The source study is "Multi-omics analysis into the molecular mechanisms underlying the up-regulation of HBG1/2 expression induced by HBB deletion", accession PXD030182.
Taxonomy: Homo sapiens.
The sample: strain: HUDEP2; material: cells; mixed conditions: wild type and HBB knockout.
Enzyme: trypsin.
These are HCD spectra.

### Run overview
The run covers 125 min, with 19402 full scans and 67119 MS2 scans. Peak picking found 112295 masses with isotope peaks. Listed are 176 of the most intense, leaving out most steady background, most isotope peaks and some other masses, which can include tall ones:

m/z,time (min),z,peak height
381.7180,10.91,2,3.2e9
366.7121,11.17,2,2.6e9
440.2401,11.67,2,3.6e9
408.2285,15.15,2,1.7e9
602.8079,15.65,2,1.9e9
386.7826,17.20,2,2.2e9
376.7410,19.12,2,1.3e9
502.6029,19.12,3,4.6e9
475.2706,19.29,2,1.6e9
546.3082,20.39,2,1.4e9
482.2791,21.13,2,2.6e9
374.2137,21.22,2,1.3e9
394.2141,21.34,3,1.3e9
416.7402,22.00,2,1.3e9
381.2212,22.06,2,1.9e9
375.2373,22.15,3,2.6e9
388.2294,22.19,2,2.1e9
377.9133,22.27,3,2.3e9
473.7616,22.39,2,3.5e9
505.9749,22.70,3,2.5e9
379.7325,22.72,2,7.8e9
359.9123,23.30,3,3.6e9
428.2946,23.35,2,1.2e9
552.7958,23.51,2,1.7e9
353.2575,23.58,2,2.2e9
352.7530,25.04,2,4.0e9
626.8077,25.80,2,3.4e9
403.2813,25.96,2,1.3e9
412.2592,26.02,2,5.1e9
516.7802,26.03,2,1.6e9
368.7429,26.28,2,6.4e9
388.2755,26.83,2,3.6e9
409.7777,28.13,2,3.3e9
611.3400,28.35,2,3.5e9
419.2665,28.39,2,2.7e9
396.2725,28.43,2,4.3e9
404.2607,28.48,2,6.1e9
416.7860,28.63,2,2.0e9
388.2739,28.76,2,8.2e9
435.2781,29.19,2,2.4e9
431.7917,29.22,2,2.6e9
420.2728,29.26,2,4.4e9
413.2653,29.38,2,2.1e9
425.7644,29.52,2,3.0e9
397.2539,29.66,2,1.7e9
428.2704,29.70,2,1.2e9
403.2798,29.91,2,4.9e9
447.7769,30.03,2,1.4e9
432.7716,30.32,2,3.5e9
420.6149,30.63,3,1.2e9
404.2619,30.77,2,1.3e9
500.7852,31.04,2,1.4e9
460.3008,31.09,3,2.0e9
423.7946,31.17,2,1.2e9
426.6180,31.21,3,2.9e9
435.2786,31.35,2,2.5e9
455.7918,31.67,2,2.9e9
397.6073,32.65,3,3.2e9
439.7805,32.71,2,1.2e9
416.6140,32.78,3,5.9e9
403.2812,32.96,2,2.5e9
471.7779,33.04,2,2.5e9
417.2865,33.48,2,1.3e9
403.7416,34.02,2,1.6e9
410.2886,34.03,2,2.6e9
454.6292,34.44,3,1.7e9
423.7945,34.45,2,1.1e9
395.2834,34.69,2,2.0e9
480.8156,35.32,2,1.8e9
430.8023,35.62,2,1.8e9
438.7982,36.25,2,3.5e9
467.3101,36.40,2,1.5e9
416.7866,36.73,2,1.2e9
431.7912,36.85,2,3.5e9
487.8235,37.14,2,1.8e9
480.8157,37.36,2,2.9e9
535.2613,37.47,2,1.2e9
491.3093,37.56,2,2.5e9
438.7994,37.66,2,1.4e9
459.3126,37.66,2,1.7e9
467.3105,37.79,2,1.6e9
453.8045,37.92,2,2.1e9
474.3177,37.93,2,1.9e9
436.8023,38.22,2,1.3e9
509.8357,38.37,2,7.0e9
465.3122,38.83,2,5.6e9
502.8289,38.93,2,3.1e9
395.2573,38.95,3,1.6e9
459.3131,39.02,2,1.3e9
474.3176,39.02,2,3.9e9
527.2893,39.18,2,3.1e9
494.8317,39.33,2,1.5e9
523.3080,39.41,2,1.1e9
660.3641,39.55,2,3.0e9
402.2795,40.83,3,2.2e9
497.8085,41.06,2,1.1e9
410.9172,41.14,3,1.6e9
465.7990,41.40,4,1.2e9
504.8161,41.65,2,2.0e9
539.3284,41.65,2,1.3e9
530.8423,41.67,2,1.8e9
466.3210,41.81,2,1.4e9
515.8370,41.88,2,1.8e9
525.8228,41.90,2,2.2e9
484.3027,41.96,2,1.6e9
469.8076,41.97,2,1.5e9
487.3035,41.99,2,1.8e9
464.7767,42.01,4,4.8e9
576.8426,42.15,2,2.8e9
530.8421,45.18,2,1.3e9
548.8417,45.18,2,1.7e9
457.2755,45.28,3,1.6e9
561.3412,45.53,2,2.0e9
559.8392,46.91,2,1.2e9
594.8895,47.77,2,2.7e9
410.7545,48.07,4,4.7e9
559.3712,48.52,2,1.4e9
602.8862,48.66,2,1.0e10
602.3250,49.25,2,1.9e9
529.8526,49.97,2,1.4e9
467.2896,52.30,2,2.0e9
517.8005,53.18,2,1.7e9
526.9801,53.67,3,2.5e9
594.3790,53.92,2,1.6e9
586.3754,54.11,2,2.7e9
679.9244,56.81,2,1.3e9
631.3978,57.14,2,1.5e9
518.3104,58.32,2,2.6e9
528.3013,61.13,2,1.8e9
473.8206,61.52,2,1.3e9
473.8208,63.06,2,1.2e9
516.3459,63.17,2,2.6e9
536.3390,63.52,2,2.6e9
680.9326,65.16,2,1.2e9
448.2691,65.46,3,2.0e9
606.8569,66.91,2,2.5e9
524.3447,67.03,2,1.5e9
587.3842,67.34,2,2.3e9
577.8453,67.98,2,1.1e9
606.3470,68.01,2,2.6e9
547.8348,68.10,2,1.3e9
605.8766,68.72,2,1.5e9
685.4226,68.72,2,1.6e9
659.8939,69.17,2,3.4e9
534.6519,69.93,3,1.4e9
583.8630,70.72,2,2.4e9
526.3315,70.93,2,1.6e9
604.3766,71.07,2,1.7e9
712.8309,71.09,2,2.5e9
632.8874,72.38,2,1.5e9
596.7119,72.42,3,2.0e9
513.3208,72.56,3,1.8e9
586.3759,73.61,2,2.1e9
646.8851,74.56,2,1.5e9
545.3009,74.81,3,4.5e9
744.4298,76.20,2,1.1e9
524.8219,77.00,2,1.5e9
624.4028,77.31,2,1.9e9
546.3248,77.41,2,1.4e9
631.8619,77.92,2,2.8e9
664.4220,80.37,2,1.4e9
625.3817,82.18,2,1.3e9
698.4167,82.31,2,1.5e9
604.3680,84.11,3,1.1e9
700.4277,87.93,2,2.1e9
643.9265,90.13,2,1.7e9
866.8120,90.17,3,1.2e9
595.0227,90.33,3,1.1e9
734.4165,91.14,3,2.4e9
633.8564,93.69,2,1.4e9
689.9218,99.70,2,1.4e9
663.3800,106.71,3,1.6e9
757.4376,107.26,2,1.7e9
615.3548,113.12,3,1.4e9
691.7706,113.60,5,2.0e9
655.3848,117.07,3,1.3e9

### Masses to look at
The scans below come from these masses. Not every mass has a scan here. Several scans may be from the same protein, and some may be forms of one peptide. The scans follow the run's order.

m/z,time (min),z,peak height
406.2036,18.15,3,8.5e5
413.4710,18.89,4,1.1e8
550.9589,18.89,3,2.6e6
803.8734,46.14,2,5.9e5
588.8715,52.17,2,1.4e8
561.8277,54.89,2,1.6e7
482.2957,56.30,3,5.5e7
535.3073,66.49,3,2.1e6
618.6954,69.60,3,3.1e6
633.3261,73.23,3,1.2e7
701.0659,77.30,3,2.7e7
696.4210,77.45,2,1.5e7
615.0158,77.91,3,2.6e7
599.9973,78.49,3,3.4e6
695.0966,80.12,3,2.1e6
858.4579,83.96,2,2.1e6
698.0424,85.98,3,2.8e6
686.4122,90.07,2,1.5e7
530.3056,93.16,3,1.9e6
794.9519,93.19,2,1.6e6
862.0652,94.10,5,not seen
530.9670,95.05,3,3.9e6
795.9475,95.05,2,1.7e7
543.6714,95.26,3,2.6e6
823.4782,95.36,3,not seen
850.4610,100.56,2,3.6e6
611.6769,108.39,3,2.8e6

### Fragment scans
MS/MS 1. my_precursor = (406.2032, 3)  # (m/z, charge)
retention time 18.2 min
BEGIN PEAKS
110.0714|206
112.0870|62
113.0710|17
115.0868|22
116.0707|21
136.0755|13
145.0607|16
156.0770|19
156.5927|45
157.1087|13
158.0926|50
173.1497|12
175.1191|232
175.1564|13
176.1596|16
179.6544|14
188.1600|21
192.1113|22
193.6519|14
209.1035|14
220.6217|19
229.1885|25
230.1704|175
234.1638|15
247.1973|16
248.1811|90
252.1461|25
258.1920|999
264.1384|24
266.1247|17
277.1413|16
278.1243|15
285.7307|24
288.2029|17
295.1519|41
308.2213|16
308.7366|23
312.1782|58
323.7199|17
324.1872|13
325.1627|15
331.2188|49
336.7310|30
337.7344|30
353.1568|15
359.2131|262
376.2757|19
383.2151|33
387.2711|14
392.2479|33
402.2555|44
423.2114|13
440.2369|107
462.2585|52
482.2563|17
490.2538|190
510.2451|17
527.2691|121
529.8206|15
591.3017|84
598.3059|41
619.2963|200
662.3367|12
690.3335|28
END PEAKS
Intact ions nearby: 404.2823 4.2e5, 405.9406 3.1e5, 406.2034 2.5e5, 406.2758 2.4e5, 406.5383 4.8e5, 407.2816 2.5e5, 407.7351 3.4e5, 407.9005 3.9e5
Labelled peaks:
359.2131: b1
175.1191: y1
110.0714: imm H
619.2963: b3
490.2538: b2
230.1704: whole tag
527.2691: y5
440.2369: y4
591.3017: a3
112.0870: imm R-17
312.1782: y2
462.2585: a2
158.0926: y1-17
331.2188: a1
156.5927: y2^2
295.1519: y2-17
598.3059: y6
383.2151: y3
690.3335: b4
264.1384: y5^2
192.1113: y3^2
220.6217: y4^2
510.2451: y5-17
266.1247: internal GAH
145.0607: internal SG
353.1568: internal SGAH
209.1035: internal AH
423.2114: y4-17
157.1087: y1-18
662.3367: a4
Possible peptides:
1. (tmt)-EMEASGAHR [99%]

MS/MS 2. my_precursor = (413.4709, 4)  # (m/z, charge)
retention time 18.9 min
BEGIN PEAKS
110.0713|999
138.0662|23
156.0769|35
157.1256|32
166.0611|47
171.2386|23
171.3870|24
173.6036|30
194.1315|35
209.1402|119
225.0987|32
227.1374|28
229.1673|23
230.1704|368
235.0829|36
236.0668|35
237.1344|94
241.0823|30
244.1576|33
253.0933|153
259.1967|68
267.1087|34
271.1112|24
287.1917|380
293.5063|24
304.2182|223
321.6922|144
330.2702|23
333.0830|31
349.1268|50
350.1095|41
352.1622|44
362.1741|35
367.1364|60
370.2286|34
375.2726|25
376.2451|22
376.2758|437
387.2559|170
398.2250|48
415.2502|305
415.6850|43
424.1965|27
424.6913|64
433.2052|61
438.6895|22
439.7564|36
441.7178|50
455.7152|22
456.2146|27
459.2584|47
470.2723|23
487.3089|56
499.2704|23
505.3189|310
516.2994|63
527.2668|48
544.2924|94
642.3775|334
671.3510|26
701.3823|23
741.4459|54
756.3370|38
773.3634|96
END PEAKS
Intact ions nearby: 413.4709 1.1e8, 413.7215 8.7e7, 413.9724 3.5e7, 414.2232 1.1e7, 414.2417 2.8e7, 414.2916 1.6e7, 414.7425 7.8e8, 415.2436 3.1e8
Labelled peaks:
110.0713: imm H
376.2758: y1
287.1917: b1
230.1704: whole tag
642.3775: y3
505.3189: y2
415.2502: b2
387.2559: a2
253.0933: internal DH
321.6922: y3^2
209.1402: internal HV-28
773.3634: b5
237.1344: internal HV
544.2924: b3
259.1967: a1
516.2994: a3
367.1364: internal NDH
487.3089: y2-18
741.4459: y4
527.2668: b3-17
398.2250: b2-17
352.1622: internal DHV
756.3370: b5-17
439.7564: y5^2
267.1087: internal HE
244.1576: y2-18^2
225.0987: internal DH-28
293.5063: y5^3
455.7152: b6^2
Possible peptides:
1. (tmt)-GQENDHVHEK(tmt) [99%]

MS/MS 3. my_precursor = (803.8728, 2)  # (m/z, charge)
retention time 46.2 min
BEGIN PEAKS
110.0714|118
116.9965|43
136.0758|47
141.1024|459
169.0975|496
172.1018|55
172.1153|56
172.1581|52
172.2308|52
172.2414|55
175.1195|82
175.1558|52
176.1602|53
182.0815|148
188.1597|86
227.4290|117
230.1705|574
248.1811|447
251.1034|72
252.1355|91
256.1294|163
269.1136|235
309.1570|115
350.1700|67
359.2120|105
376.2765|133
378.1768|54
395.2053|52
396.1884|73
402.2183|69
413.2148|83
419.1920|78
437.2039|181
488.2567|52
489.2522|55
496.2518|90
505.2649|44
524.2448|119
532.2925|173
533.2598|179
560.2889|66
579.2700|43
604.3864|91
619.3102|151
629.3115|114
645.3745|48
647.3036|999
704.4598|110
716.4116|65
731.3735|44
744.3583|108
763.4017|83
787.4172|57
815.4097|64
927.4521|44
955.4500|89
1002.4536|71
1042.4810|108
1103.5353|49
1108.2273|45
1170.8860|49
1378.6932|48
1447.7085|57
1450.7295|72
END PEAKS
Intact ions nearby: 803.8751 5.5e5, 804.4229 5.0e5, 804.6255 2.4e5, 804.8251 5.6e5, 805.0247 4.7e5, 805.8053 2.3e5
Labelled peaks:
647.3036: b3
230.1705: whole tag
269.1136: y2
437.2039: y4
533.2598: b2
256.1294: internal PAS
619.3102: a3
182.0815: y1
524.2448: internal PPNSQ
309.1570: internal NPP
744.3583: b4
1042.4810: b7
359.2120: b1
955.4500: b6
419.1920: y4-18
396.1884: internal PPNS
251.1034: y2-18
136.0758: imm Y
927.4521: a6
505.2649: a2
Possible peptides:
1. [+229.1629]-EC[+71.0371]NPPNSQPASY [90%]

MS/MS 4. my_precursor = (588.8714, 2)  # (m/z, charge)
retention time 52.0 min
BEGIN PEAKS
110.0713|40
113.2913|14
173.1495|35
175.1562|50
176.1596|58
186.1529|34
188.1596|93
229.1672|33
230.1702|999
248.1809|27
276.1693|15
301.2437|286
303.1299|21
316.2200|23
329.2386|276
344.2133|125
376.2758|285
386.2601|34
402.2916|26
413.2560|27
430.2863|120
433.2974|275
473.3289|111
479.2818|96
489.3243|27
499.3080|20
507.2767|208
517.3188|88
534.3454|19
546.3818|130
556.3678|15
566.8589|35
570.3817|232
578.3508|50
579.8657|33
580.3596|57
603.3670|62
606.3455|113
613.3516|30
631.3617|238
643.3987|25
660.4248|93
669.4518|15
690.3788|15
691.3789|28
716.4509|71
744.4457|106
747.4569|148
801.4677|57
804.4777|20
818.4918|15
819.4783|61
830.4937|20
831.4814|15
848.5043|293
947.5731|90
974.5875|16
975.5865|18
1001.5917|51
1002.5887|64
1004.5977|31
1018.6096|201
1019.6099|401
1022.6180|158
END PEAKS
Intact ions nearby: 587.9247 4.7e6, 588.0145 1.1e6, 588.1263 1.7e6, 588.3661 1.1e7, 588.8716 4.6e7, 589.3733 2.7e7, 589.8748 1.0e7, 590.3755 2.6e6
Labelled peaks:
230.1702: whole tag
848.5043: y6
301.2437: a1
376.2758: y1
329.2386: b1
433.2974: y2
631.3617: b4
747.4569: y5
546.3818: y3
430.2863: b2
744.4457: b5
660.4248: y4
517.3188: b3
716.4509: a5
603.3670: a4
580.3596: p-17^2
801.4677: b6
579.8657: p-18^2
613.3516: b4-18
489.3243: a3
402.2916: a2
643.3987: y4-17
303.1299: internal TSN
499.3080: b3-18
830.4937: y6-18
831.4814: y6-17
Possible peptides:
1. (tmt)-VTSNLGK(tmt) [99%]

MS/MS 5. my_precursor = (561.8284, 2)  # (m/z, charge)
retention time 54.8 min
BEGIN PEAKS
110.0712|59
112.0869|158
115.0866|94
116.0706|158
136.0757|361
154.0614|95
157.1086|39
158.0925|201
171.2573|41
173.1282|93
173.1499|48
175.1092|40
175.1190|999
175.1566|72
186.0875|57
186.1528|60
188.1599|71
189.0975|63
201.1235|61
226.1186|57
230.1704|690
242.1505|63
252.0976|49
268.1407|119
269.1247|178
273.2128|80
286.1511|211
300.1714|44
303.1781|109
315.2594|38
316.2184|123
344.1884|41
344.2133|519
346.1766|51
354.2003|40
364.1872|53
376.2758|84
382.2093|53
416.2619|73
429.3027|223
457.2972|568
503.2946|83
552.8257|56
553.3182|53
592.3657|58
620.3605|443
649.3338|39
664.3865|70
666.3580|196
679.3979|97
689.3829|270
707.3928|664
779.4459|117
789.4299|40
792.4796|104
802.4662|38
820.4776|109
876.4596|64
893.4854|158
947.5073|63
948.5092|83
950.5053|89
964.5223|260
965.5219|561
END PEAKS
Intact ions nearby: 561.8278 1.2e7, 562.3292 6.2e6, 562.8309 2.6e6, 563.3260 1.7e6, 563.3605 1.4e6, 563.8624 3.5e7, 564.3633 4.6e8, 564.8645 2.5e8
Labelled peaks:
175.1190: y1
230.1704: whole tag
707.3928: b4
457.2972: b2
344.2133: b1
620.3605: b3
136.0757: imm Y
689.3829: b4-18
429.3027: a2
286.1511: y2-17
158.0925: y1-17
666.3580: y5
112.0869: imm R-17
316.2184: a1
779.4459: y6
303.1781: y2
820.4776: b5
792.4796: a5
679.3979: a4
173.1282: internal SL-28
503.2946: y4
416.2619: y3
242.1505: internal LQ
201.1235: internal SL
592.3657: a3
552.8257: p-18^2
364.1872: internal IYS
553.3182: p-17^2
346.1766: internal IYS-18
649.3338: y5-17
157.1086: y1-18
802.4662: b5-18
Possible peptides:
1. (tmt)-NIYSLQR [99%]

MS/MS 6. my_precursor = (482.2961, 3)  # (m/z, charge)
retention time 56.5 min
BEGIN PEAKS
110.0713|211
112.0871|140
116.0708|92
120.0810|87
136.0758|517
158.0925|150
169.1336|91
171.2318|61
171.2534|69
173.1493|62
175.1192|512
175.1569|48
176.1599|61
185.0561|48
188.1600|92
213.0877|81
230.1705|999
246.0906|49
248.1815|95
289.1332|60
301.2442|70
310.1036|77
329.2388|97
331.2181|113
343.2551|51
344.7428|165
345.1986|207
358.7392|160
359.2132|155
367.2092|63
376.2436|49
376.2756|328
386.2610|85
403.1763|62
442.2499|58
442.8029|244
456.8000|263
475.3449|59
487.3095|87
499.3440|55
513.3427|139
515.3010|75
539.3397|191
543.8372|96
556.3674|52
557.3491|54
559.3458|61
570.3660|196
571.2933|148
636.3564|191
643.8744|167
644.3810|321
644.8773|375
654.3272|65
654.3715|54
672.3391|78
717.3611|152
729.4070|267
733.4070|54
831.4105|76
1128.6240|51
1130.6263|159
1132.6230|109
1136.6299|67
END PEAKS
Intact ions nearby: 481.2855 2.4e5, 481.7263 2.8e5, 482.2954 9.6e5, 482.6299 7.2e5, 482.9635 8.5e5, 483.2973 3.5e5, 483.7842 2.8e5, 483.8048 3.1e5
Labelled peaks:
230.1705: whole tag
175.1192: y1
729.4070: y6
456.8000: b4^2
570.3660: b6^2
358.7392: b2^2
359.2132: b1
158.0925: y1-17
112.0871: imm R-17
513.3427: b5^2
331.2181: a1
543.8372: y7^2
403.1763: y3-17
289.1332: y2-17
Possible peptides:
1. (tmt)-EK(tmt)PVLNMR [99%]

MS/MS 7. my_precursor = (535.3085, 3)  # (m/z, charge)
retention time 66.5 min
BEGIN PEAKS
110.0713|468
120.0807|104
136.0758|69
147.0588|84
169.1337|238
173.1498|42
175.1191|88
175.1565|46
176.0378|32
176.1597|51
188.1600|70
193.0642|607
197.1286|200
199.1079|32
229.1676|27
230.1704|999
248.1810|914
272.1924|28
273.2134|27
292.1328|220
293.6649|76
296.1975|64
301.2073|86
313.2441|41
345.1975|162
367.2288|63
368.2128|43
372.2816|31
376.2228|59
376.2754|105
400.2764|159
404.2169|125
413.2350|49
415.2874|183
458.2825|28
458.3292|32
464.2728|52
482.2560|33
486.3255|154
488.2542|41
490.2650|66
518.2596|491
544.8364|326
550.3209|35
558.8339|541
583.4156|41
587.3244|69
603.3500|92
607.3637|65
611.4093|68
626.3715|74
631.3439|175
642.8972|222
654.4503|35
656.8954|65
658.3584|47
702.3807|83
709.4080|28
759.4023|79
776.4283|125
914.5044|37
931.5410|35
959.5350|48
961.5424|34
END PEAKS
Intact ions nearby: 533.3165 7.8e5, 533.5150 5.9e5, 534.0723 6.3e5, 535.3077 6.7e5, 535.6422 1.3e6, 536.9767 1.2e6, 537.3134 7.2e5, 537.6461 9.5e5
Labelled peaks:
230.1704: whole tag
193.0642: y1
558.8339: b6^2
518.2596: b2
292.1328: y2
631.3439: b3
486.3255: internal AGK[+229.1629]
404.2169: b1
603.3500: a3
702.3807: b4
759.4023: b5
611.4093: internal GK[+229.1629]PV
490.2650: a2
607.3637: b7^2
656.8954: b8^2
296.1975: internal PVV
376.2228: a1
488.2542: y4
550.3209: b6-17^2
Possible peptides:
1. [+229.1629]-C[+71.0371]NLAGK[+229.1629]PVVC[+71.0371] [90%]

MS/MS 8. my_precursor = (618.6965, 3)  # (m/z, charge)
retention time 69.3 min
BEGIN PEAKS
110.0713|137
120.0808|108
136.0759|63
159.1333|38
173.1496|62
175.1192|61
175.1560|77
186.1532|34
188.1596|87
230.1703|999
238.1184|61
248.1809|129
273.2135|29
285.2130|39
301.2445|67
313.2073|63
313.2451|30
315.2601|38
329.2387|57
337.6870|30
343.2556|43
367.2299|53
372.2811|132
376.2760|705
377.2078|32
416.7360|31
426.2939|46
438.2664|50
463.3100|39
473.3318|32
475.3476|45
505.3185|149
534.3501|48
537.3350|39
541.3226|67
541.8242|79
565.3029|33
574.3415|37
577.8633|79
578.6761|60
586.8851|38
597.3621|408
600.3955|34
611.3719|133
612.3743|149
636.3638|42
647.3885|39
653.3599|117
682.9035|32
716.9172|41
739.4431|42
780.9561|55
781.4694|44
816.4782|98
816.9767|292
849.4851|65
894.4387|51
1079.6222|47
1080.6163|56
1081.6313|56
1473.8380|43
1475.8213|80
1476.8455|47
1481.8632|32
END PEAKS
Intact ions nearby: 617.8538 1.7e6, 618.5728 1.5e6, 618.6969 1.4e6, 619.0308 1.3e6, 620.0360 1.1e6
Labelled peaks:
230.1703: whole tag
376.2760: y1
597.3621: p-64^3
505.3185: y2
894.4387: y5
426.2939: b2-64
636.3638: y3
739.4431: y8^2
377.2078: b1
682.9035: y7^2
Possible peptides:
1. (tmt)-M(ox)ILK(tmt)EEMEK(tmt) [99%]

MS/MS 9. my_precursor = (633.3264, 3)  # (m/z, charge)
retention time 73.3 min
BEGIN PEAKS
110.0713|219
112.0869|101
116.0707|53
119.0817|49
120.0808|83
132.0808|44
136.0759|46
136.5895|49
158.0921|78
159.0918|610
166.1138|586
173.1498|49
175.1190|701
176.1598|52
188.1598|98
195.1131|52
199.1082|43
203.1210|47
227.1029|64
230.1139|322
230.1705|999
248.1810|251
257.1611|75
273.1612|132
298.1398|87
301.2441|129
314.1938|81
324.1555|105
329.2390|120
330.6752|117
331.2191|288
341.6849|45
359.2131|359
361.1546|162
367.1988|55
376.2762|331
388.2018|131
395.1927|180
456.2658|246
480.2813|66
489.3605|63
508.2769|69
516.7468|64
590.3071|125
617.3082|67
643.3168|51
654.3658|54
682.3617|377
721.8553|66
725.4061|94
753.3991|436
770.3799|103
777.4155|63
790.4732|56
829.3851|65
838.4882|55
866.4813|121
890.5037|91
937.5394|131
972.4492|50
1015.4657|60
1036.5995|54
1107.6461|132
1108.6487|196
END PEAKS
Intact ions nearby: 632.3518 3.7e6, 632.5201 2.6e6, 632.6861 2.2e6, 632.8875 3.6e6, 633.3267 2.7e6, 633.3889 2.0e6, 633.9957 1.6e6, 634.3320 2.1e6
Labelled peaks:
230.1705: whole tag
175.1190: y1
159.0918: imm W
166.1138: y2^2
753.3991: b5
682.3617: b4
359.2131: b1
331.2191: y2
456.2658: b2
395.1927: internal PPEA
273.1612: y4^2
866.4813: b6
330.6752: y5^2
324.1555: internal PPE
770.3799: y13^2
112.0869: imm R-17
725.4061: a5
298.1398: internal PEA
314.1938: y2-17
158.0921: y1-17
508.2769: internal PPEAI
721.8553: y12^2
829.3851: y7-17
227.1029: internal PE
516.7468: y8^2
1015.4657: y8-17
838.4882: a6
654.3658: a4
195.1131: internal PP
643.3168: y5-17
199.1082: internal PE-28
Possible peptides:
1. (tmt)-EPPEAIWADDVDRR [99%]

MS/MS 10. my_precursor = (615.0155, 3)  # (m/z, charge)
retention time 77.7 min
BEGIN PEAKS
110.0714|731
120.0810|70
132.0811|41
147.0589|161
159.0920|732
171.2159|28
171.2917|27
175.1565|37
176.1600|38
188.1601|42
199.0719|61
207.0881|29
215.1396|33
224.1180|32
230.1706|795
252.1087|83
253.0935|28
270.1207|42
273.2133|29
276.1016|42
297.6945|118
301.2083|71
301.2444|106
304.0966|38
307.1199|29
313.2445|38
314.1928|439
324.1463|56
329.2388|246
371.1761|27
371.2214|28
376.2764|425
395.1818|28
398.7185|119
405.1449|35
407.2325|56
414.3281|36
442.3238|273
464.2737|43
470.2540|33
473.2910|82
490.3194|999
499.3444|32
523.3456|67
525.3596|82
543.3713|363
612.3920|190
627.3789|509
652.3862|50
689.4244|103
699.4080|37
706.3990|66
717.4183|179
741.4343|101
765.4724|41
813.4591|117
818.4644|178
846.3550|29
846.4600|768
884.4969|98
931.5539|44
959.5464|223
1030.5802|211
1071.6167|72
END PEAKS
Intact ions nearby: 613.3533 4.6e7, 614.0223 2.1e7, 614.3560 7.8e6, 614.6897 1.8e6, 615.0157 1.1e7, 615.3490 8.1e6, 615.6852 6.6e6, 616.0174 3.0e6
Labelled peaks:
490.3194: y2
230.1706: whole tag
846.4600: b5
159.0920: imm W
110.0714: imm H
627.3789: y3
314.1928: y3^2
376.2764: y1
543.3713: b3
442.3238: b2
329.2388: b1
959.5464: b6
1030.5802: b7
717.4183: b4
818.4644: a5
398.7185: y4-17^2
813.4591: y4
301.2444: a1
689.4244: a4
884.4969: y5
252.1087: internal HN
525.3596: b3-18
473.2910: y2-17
407.2325: y4^2
324.1463: internal WH
931.5539: a6
276.1016: internal TC[+71.0371]
304.0966: internal C[+71.0371]E
699.4080: b4-18
414.3281: a2
405.1449: internal TC[+71.0371]E
215.1396: internal IT
395.1818: internal AWH
Possible peptides:
1. [+229.1629]-VITC[+71.0371]EIAWHNK[+229.1629] [90%]

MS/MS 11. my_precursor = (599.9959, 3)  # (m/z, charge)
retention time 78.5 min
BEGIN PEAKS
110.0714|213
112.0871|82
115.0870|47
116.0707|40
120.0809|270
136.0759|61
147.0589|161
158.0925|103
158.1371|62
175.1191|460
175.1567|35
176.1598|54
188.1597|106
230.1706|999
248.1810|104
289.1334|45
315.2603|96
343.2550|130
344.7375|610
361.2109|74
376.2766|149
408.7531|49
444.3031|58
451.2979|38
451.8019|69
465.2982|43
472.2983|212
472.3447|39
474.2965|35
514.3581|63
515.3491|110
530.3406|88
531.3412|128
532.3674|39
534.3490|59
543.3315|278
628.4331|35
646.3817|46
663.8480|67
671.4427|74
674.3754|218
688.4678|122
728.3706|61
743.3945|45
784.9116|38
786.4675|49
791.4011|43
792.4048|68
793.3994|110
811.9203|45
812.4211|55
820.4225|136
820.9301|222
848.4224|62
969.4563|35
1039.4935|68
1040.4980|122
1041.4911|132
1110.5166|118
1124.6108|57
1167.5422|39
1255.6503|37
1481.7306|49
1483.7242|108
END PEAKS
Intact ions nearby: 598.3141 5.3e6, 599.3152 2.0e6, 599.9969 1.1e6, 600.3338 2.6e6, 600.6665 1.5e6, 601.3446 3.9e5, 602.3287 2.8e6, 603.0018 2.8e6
Labelled peaks:
230.1706: whole tag
344.7375: y4^2
175.1191: y1
543.3315: b3
120.0809: imm F
674.3754: b4
472.2983: b2
820.4225: a5
343.2550: b1
688.4678: y4
1110.5166: b7
158.0925: y1-17
315.2603: a1
112.0871: imm R-17
671.4427: y4-17
663.8480: y9^2
514.3581: internal GVK[+229.1629]
848.4224: b5
728.3706: y10^2
444.3031: a2
1124.6108: y7
786.4675: y5-17
646.3817: a4
1167.5422: b8
1255.6503: y8
Possible peptides:
1. [+229.1629]-LEAMC[+71.0371]FDGVK[+229.1629]R [90%]

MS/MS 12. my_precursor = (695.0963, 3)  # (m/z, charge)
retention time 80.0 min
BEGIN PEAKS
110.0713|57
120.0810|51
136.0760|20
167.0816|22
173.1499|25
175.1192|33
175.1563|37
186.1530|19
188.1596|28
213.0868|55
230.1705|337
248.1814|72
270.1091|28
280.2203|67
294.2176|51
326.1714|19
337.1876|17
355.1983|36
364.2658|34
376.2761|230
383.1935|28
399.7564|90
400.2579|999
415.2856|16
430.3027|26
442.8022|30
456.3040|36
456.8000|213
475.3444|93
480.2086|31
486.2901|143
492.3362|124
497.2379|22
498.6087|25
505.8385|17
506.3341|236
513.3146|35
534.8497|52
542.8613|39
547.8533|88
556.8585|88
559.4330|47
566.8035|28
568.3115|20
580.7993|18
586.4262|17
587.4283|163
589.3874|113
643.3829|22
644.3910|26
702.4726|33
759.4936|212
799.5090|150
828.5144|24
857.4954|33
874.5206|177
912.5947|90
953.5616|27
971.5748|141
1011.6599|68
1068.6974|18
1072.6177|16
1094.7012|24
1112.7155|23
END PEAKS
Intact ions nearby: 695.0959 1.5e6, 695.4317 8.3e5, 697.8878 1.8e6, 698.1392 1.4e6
Labelled peaks:
400.2579: b3^2
230.1705: whole tag
506.3341: b5^2
376.2761: y1
456.8000: b4^2
759.4936: y5
874.5206: y6
587.4283: b1
799.5090: b3
486.2901: y7^2
971.5748: y7
589.3874: y3
475.3444: y2
912.5947: b4
556.8585: b6^2
547.8533: b6-18^2
1011.6599: b5
213.0868: internal PD
294.2176: b1^2
559.4330: a1
857.4954: y6-17
702.4726: y4
383.1935: internal PN(deam)GL
270.1091: internal PN(deam)G
1094.7012: b6-18
1112.7155: b6
497.2379: internal PN(deam)GLN
326.1714: internal PDI
1072.6177: y8
Possible peptides:
1. (tmt)-K(tmt)PDIVTPN(deam)GLNVK(tmt) [99%]

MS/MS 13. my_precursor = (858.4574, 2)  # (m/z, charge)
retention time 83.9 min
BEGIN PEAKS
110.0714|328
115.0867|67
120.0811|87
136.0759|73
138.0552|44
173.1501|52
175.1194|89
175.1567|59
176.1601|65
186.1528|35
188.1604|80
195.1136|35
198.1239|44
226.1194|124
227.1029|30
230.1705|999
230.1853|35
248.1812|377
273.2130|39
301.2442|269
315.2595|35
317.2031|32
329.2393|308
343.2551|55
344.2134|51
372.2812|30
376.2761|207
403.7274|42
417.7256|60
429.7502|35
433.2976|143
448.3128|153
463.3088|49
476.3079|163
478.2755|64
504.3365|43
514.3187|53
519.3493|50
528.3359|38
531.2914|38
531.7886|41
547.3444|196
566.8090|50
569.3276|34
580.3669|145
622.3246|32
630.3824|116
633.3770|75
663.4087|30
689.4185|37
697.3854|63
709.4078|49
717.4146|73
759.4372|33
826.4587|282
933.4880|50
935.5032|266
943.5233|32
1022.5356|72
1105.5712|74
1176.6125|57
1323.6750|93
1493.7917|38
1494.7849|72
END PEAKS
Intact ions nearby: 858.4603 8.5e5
Labelled peaks:
230.1705: whole tag
329.2393: b1
826.4587: p-64^2
301.2442: a1
935.5032: y6
376.2761: y1
547.3444: b3
476.3079: b2
448.3128: a2
580.3669: y3
433.2976: y2
630.3824: b4-64
1323.6750: y10-64
120.0811: imm F
1105.5712: y8-64
717.4146: b5-64
1022.5356: y7
1176.6125: y9-64
519.3493: a3
709.4078: y4
Possible peptides:
1. (tmt)-VFAM(ox)SPEEFGK(tmt) [99%]

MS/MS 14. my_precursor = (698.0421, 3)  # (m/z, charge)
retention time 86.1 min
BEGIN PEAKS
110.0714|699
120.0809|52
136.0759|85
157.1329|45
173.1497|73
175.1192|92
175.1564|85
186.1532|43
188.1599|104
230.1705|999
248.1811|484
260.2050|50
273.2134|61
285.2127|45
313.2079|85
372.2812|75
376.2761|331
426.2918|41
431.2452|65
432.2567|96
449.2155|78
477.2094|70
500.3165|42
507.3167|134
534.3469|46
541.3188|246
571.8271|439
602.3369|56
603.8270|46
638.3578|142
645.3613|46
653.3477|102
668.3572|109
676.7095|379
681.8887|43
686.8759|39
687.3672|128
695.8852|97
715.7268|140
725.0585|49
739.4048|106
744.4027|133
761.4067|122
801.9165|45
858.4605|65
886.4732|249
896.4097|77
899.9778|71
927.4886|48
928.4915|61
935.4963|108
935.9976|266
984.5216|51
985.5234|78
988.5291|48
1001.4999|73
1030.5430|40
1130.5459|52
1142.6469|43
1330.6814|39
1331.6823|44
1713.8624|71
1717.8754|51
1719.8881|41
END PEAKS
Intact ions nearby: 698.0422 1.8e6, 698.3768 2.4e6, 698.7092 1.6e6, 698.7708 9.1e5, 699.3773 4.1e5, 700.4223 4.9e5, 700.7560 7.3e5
Labelled peaks:
230.1705: whole tag
676.7095: p-64^3
376.2761: y1
886.4732: y5
541.3188: b3-64
638.3578: y3
507.3167: y2
744.4027: y8^2
668.3572: b7-18^2
739.4048: y4
1001.4999: y6
858.4605: y10^2
120.0809: imm F
1130.5459: y7
603.8270: b6^2
801.9165: y9^2
1142.6469: b6-64
426.2918: b2-64
Possible peptides:
1. (tmt)-M(ox)LDK(tmt)EDFTMMK(tmt) [99%]

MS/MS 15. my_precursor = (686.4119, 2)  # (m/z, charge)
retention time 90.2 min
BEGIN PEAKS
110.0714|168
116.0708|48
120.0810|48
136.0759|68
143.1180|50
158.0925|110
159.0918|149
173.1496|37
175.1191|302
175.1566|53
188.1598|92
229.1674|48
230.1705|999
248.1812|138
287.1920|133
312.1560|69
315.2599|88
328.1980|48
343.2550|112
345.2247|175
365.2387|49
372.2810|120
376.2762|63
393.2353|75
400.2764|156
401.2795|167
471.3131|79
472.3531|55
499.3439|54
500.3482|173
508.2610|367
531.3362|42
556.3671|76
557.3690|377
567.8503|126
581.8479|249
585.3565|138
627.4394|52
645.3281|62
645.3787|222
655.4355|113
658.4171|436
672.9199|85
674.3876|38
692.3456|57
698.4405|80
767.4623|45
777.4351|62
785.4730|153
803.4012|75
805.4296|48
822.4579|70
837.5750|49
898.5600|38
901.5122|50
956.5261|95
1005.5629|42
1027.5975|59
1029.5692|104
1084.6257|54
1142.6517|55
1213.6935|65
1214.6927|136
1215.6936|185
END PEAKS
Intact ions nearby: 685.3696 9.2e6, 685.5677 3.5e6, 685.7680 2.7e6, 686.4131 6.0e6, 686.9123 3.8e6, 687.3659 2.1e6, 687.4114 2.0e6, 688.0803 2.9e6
Labelled peaks:
230.1705: whole tag
175.1191: y1
345.2247: y3
785.4730: b5
585.3565: b3
343.2550: b1
158.0925: y1-17
1029.5692: y9
315.2599: a1
698.4405: b4
471.3131: b2
1027.5975: b7
1084.6257: b8
901.5122: y8
328.1980: y3-17
767.4623: b5-18
898.5600: b6
674.3876: y6
Possible peptides:
1. (tmt)-LQNLSLEGLR [99%]
Probably mixed in: (tmt)-VTTNPVDLWSAPSSQAR, charge 3, m/z 686.70; its peaks: b3 531.3362, y6 645.3281, b4 645.3787, y8 803.4012, b7 956.5261

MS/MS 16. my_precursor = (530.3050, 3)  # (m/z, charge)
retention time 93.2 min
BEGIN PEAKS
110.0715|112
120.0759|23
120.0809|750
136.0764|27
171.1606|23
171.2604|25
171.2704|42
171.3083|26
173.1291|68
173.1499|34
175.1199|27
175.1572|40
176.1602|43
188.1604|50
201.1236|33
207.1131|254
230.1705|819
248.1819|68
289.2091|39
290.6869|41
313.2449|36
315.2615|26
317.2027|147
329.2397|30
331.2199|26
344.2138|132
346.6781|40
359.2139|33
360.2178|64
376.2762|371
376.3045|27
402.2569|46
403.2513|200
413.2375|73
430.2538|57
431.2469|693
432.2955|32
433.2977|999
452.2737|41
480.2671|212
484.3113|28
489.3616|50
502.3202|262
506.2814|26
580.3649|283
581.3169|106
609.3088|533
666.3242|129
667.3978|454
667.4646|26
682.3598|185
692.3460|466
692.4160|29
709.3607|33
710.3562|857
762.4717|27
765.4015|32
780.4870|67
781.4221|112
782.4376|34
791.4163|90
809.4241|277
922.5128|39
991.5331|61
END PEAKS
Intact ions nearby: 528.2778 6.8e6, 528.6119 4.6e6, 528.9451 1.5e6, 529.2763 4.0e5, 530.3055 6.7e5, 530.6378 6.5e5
Labelled peaks:
433.2977: y2
710.3562: b4
230.1705: whole tag
120.0809: imm F
609.3088: b3
692.3460: b4-18
667.3978: y4
376.2762: y1
580.3649: y3
809.4241: b5
480.2671: b2
682.3598: a4
317.2027: b1
581.3169: a3
791.4163: b5-18
173.1291: internal TV-28
780.4870: y5
991.5331: b7-18
290.6869: y3^2
452.2737: a2
289.2091: a1
922.5128: b6
201.1236: internal TV
136.0764: imm Y
762.4717: y5-18
Possible peptides:
1. (tmt)-SYETVLSFGK(tmt) [99%]

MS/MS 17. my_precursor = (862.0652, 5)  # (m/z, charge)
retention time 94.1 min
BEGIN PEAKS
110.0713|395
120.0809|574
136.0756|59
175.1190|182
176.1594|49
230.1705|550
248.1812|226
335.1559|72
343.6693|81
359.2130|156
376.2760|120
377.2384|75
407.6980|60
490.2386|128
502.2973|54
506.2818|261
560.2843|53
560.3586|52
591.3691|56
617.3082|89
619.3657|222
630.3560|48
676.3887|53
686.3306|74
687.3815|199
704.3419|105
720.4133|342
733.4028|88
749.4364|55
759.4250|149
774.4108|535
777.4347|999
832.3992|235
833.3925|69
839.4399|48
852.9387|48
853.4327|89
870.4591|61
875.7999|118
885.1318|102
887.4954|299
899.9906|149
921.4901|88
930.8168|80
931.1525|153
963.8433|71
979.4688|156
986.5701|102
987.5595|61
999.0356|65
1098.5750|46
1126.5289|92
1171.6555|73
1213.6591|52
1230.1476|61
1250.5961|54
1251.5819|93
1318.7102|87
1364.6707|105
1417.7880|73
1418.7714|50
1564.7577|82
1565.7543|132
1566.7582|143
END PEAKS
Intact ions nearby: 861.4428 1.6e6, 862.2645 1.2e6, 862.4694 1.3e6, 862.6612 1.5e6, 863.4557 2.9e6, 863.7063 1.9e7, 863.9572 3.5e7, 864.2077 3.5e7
Labelled peaks:
120.0809: imm F
230.1705: whole tag
774.4108: y7
110.0713: imm H
887.4954: y8
832.3992: b6
687.3815: y6
175.1190: y1
979.4688: b7
931.1525: b21^3 isotope
899.9906: b12^2
704.3419: b5
986.5701: y9
885.1318: b20^3
1126.5289: b8
617.3082: b4
1318.7102: y12
930.8168: b21^3
686.3306: b5-18
1171.6555: y11
1417.7880: y13
963.8433: b22^3
999.0356: b14^2
870.4591: y8-17
1230.1476: b18^2
502.2973: y4
560.2843: b3
560.3586: internal TTK(tmt)
839.4399: b19^3
630.3560: y5
1098.5750: y20-17^2
Possible peptides:
1. (tmt)-DTNGSQFFITTK(tmt)PTPHLDGHHVVFGQVISGQEVVR [99%]

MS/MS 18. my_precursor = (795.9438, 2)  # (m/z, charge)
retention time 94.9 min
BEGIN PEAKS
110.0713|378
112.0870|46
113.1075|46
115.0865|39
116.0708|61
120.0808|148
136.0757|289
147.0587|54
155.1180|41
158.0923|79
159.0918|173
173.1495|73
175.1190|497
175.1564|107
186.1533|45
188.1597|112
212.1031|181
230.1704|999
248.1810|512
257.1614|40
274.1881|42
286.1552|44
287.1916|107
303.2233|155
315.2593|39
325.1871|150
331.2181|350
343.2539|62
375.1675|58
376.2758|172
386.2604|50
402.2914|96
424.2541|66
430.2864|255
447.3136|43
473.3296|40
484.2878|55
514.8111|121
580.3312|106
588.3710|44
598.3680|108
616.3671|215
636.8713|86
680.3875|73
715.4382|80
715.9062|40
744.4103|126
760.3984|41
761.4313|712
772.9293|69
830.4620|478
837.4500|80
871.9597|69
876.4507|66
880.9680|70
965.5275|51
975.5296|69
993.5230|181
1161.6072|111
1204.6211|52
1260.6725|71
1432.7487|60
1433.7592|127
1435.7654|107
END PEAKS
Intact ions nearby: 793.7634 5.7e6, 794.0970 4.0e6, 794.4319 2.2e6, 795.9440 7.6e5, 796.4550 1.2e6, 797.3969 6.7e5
Labelled peaks:
230.1704: whole tag
761.4313: y6
175.1190: y1
830.4620: b5
331.2181: b1
136.0757: imm Y
430.2864: b2
616.3671: b3
993.5230: b6
212.1031: internal PN
159.0918: imm W
303.2233: a1
325.1871: internal PNI
744.4103: y6-17
1161.6072: y9
598.3680: y5
402.2914: a2
715.4382: b4
158.0923: y1-17
1260.6725: y10
975.5296: y8
876.4507: y7
424.2541: internal PNIV
375.1675: internal YPN
484.2878: y4-17
1204.6211: b8
965.5275: a6
112.0870: imm R-17
286.1552: internal VW
588.3710: a3
274.1881: y2
257.1614: y2-17
Possible peptides:
1. (tmt)-TVWVDYPNIVR [99%]

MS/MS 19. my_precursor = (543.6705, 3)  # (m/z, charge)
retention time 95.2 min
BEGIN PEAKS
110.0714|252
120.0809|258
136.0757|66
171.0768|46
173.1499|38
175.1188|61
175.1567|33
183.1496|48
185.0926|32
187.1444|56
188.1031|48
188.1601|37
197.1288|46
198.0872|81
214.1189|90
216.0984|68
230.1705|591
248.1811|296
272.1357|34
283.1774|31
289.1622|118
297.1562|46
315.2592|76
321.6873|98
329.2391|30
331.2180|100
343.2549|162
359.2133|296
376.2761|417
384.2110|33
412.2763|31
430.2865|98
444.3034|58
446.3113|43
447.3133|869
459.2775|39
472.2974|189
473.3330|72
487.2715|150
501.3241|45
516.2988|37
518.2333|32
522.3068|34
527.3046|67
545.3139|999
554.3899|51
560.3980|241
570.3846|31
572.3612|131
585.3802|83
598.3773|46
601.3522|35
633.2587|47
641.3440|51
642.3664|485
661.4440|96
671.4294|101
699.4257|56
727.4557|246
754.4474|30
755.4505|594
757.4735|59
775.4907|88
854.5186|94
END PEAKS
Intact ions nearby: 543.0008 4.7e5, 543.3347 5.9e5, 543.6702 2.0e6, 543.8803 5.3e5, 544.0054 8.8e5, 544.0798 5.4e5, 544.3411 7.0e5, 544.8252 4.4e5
Labelled peaks:
545.3139: b3
447.3133: y2
755.4505: b5
230.1705: whole tag
642.3664: b4
376.2761: y1
727.4557: a5
560.3980: y3
343.2549: b1
430.2865: b2
661.4440: y4
854.5186: b6
214.1189: internal VN
775.4907: y5
198.0872: internal NT-18
315.2592: a1
216.0984: internal NT
527.3046: b3-18
757.4735: y5-18
188.1031: internal NT-28
412.2763: b2-18
Possible peptides:
1. (tmt)-LSDPIVNTLAK(tmt) [99%]

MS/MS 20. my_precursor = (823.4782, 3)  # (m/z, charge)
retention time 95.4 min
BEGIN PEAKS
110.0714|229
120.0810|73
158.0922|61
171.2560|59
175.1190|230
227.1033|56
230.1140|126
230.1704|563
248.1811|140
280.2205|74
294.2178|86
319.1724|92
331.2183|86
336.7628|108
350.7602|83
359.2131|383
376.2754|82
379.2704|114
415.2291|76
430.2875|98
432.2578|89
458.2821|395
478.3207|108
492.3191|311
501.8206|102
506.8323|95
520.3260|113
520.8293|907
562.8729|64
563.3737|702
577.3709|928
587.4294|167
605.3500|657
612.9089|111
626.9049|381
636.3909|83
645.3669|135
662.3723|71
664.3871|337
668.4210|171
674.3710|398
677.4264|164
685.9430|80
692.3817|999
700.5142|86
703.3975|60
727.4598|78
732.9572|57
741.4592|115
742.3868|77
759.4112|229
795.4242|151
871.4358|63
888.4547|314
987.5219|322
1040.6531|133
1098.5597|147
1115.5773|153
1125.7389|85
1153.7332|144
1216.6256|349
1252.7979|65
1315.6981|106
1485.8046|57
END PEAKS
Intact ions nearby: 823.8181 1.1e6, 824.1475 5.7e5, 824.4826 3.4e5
Labelled peaks:
577.3709: b7^2
520.8293: b6^2
230.1704: whole tag
626.9049: b8^2
1216.6256: y12
987.5219: y10
888.4547: y9
492.3191: b5^2
175.1190: y1
759.4112: y8
668.4210: b9-18^2
587.4294: b1
677.4264: b9^2
1115.5773: y11
1098.5597: y11-17
1153.7332: b7
645.3669: y7
1040.6531: b6
230.1140: internal TQ
741.4592: b10^2
379.2704: b3^2
1315.6981: y13
319.1724: y3
432.2578: y4
294.2178: b1^2
700.5142: b2
1125.7389: a7
350.7602: b2^2
742.3868: y8-17
415.2291: y4-17
1252.7979: b8
158.0922: y1-17
1485.8046: y15
227.1033: internal PE
Possible peptides:
1. (tmt)-K(tmt)IGPEGLVTQVENGGVLGSR [99%]

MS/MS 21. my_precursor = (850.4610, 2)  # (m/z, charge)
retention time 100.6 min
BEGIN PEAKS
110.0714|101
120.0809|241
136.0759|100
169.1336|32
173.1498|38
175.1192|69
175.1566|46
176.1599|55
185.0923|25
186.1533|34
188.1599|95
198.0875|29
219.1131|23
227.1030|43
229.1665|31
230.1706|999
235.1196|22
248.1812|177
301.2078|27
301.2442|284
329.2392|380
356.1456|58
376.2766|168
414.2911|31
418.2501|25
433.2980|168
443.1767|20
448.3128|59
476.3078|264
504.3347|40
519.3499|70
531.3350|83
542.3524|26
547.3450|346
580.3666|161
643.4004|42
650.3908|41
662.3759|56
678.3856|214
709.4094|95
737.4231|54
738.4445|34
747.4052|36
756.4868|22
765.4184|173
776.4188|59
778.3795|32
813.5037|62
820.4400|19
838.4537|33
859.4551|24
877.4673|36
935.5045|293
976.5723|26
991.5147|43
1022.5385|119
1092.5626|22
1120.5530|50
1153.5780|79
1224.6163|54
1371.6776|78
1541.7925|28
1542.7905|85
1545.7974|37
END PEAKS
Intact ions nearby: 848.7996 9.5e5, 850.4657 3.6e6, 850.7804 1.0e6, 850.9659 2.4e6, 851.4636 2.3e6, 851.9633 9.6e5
Compared with scan 13, the neutral mass is about 15.99 Da lighter. Shared peaks include that scan's b2, b3, y1, y2, y3, y4, y6 and y7.
Labelled peaks:
230.1706: whole tag
329.2392: b1
547.3450: b3
935.5045: y6
301.2442: a1
476.3078: b2
120.0809: imm F
678.3856: b4
765.4184: b5
376.2766: y1
433.2980: y2
580.3666: y3
1022.5385: y7
709.4094: y4
1153.5780: y8
1371.6776: y10
519.3499: a3
448.3128: a2
356.1456: internal PEE
737.4231: a5
1224.6163: y9
1120.5530: b8
227.1030: internal PE
991.5147: b7
650.3908: a4
747.4052: b5-18
838.4537: y5
185.0923: internal SP
219.1131: internal FA
1092.5626: a8
443.1767: internal SPEE
820.4400: y5-18
Possible peptides:
1. (tmt)-VFAMSPEEFGK(tmt) [99%]

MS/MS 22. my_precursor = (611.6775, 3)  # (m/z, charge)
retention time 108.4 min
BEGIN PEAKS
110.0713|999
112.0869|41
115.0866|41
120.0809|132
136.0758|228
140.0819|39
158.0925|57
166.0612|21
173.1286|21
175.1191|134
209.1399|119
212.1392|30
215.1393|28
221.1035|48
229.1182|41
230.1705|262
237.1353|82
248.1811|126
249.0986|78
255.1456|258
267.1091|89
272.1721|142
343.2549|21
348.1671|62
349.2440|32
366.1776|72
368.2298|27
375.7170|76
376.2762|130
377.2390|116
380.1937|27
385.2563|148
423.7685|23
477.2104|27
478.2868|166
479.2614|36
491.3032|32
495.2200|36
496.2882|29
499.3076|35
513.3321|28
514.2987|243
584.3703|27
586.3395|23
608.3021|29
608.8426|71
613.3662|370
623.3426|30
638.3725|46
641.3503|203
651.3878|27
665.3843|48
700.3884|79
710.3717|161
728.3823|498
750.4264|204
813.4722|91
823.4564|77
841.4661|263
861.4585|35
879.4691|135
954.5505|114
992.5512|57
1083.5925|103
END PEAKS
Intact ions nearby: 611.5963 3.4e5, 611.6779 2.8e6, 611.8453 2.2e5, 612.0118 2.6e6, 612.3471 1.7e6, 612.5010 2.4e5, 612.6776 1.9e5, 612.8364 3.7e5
Labelled peaks:
110.0713: imm H
728.3823: b4
613.3662: y5
841.4661: b5
230.1705: whole tag
255.1456: y2-17
514.2987: y4
136.0758: imm Y
750.4264: y6
641.3503: b3
478.2868: b2
710.3717: b4-18
385.2563: y3
272.1721: y2
879.4691: y7
175.1191: y1
120.0809: imm F
209.1399: internal HV-28
377.2390: b1
954.5505: b6
1083.5925: b7
813.4722: a5
267.1091: internal EH
237.1353: internal HV
700.3884: a4
249.0986: internal EH-18
823.4564: b5-18
375.7170: y6^2
366.1776: internal EHV
348.1671: internal EHV-18
992.5512: y8
158.0925: y1-17
112.0869: imm R-17
229.1182: internal VE
495.2200: internal EHVE
479.2614: internal LEHV
861.4585: y7-18
349.2440: a1
623.3426: b3-18
496.2882: y4-18
380.1937: internal LEH
368.2298: y3-17
Possible peptides:
1. (tmt)-FTYSLLEHVELPR [99%]

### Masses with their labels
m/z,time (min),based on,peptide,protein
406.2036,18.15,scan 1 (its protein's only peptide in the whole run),(tmt)-EMEASGAHR,CCDC174 (rests on one peptide)
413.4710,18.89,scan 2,(tmt)-GQENDHVHEK(tmt),PPIG
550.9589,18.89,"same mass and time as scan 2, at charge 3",(tmt)-GQENDHVHEK(tmt),PPIG
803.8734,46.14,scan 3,[+229.1629]-EC[+71.0371]NPPNSQPASY,PPIG
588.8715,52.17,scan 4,(tmt)-VTSNLGK(tmt),DMTN
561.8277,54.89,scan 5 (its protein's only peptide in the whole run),(tmt)-NIYSLQR,CWC25 (rests on one peptide)
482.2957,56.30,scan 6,(tmt)-EK(tmt)PVLNMR,CHAF1B
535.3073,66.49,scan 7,[+229.1629]-C[+71.0371]NLAGK[+229.1629]PVVC[+71.0371],PKLR
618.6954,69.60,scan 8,(tmt)-M(ox)ILK(tmt)EEMEK(tmt),DMTN
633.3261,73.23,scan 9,(tmt)-EPPEAIWADDVDRR,PKLR
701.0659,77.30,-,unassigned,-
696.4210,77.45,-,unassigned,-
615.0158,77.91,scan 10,[+229.1629]-VITC[+71.0371]EIAWHNK[+229.1629],CHAF1B
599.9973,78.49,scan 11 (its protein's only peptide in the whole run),[+229.1629]-LEAMC[+71.0371]FDGVK[+229.1629]R,EIF1AX (rests on one peptide)
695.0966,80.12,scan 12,(tmt)-K(tmt)PDIVTPN(deam)GLNVK(tmt),GYS1
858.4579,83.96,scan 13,(tmt)-VFAM(ox)SPEEFGK(tmt),DMTN
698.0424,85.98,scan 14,(tmt)-M(ox)LDK(tmt)EDFTMMK(tmt),GYS1
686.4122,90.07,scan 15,(tmt)-LQNLSLEGLR,SKP2
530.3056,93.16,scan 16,(tmt)-SYETVLSFGK(tmt),REEP4
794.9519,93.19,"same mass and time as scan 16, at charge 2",(tmt)-SYETVLSFGK(tmt),REEP4
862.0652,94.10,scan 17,(tmt)-DTNGSQFFITTK(tmt)PTPHLDGHHVVFGQVISGQEVVR,PPIG
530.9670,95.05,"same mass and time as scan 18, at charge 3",(tmt)-TVWVDYPNIVR,PKLR
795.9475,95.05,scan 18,(tmt)-TVWVDYPNIVR,PKLR
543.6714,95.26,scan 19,(tmt)-LSDPIVNTLAK(tmt),SKP2
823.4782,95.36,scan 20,(tmt)-K(tmt)IGPEGLVTQVENGGVLGSR,PKLR
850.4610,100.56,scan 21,(tmt)-VFAMSPEEFGK(tmt),DMTN
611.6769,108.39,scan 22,(tmt)-FTYSLLEHVELPR,DMTN

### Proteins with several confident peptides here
- Scans 2, 3 and 17: 3 peptides of Peptidyl-prolyl cis-trans isomerase G (PPIG, Q13427). These scans cover residues 118-152, 309-320 and 727-736 of its 754 residues.
- Scans 4, 8, 13, 21 and 22: 4 peptides of Dematin (DMTN, Q08495). These scans cover residues 68-80, 244-259 and 379-389 of its 405 residues.
- Scans 6 and 10: 2 peptides of Chromatin assembly factor 1 subunit B (CHAF1B, Q13112). These scans cover residues 3-13 and 386-393 of its 559 residues.
- Scans 7, 9, 18 and 20: 4 peptides of Pyruvate kinase PKLR (PKLR, P30613). These scans cover residues 199-209, 230-249, 360-369 and 519-532 of its 574 residues.
- Scans 12 and 14: 2 peptides of Glycogen [starch] synthase, muscle (GYS1, P13807). These scans cover residues 273-285 and 419-429 of its 737 residues.
- Scans 15 and 19: 2 peptides of S-phase kinase-associated protein 2 (SKP2, Q13309). These scans cover residues 208-228 of its 424 residues.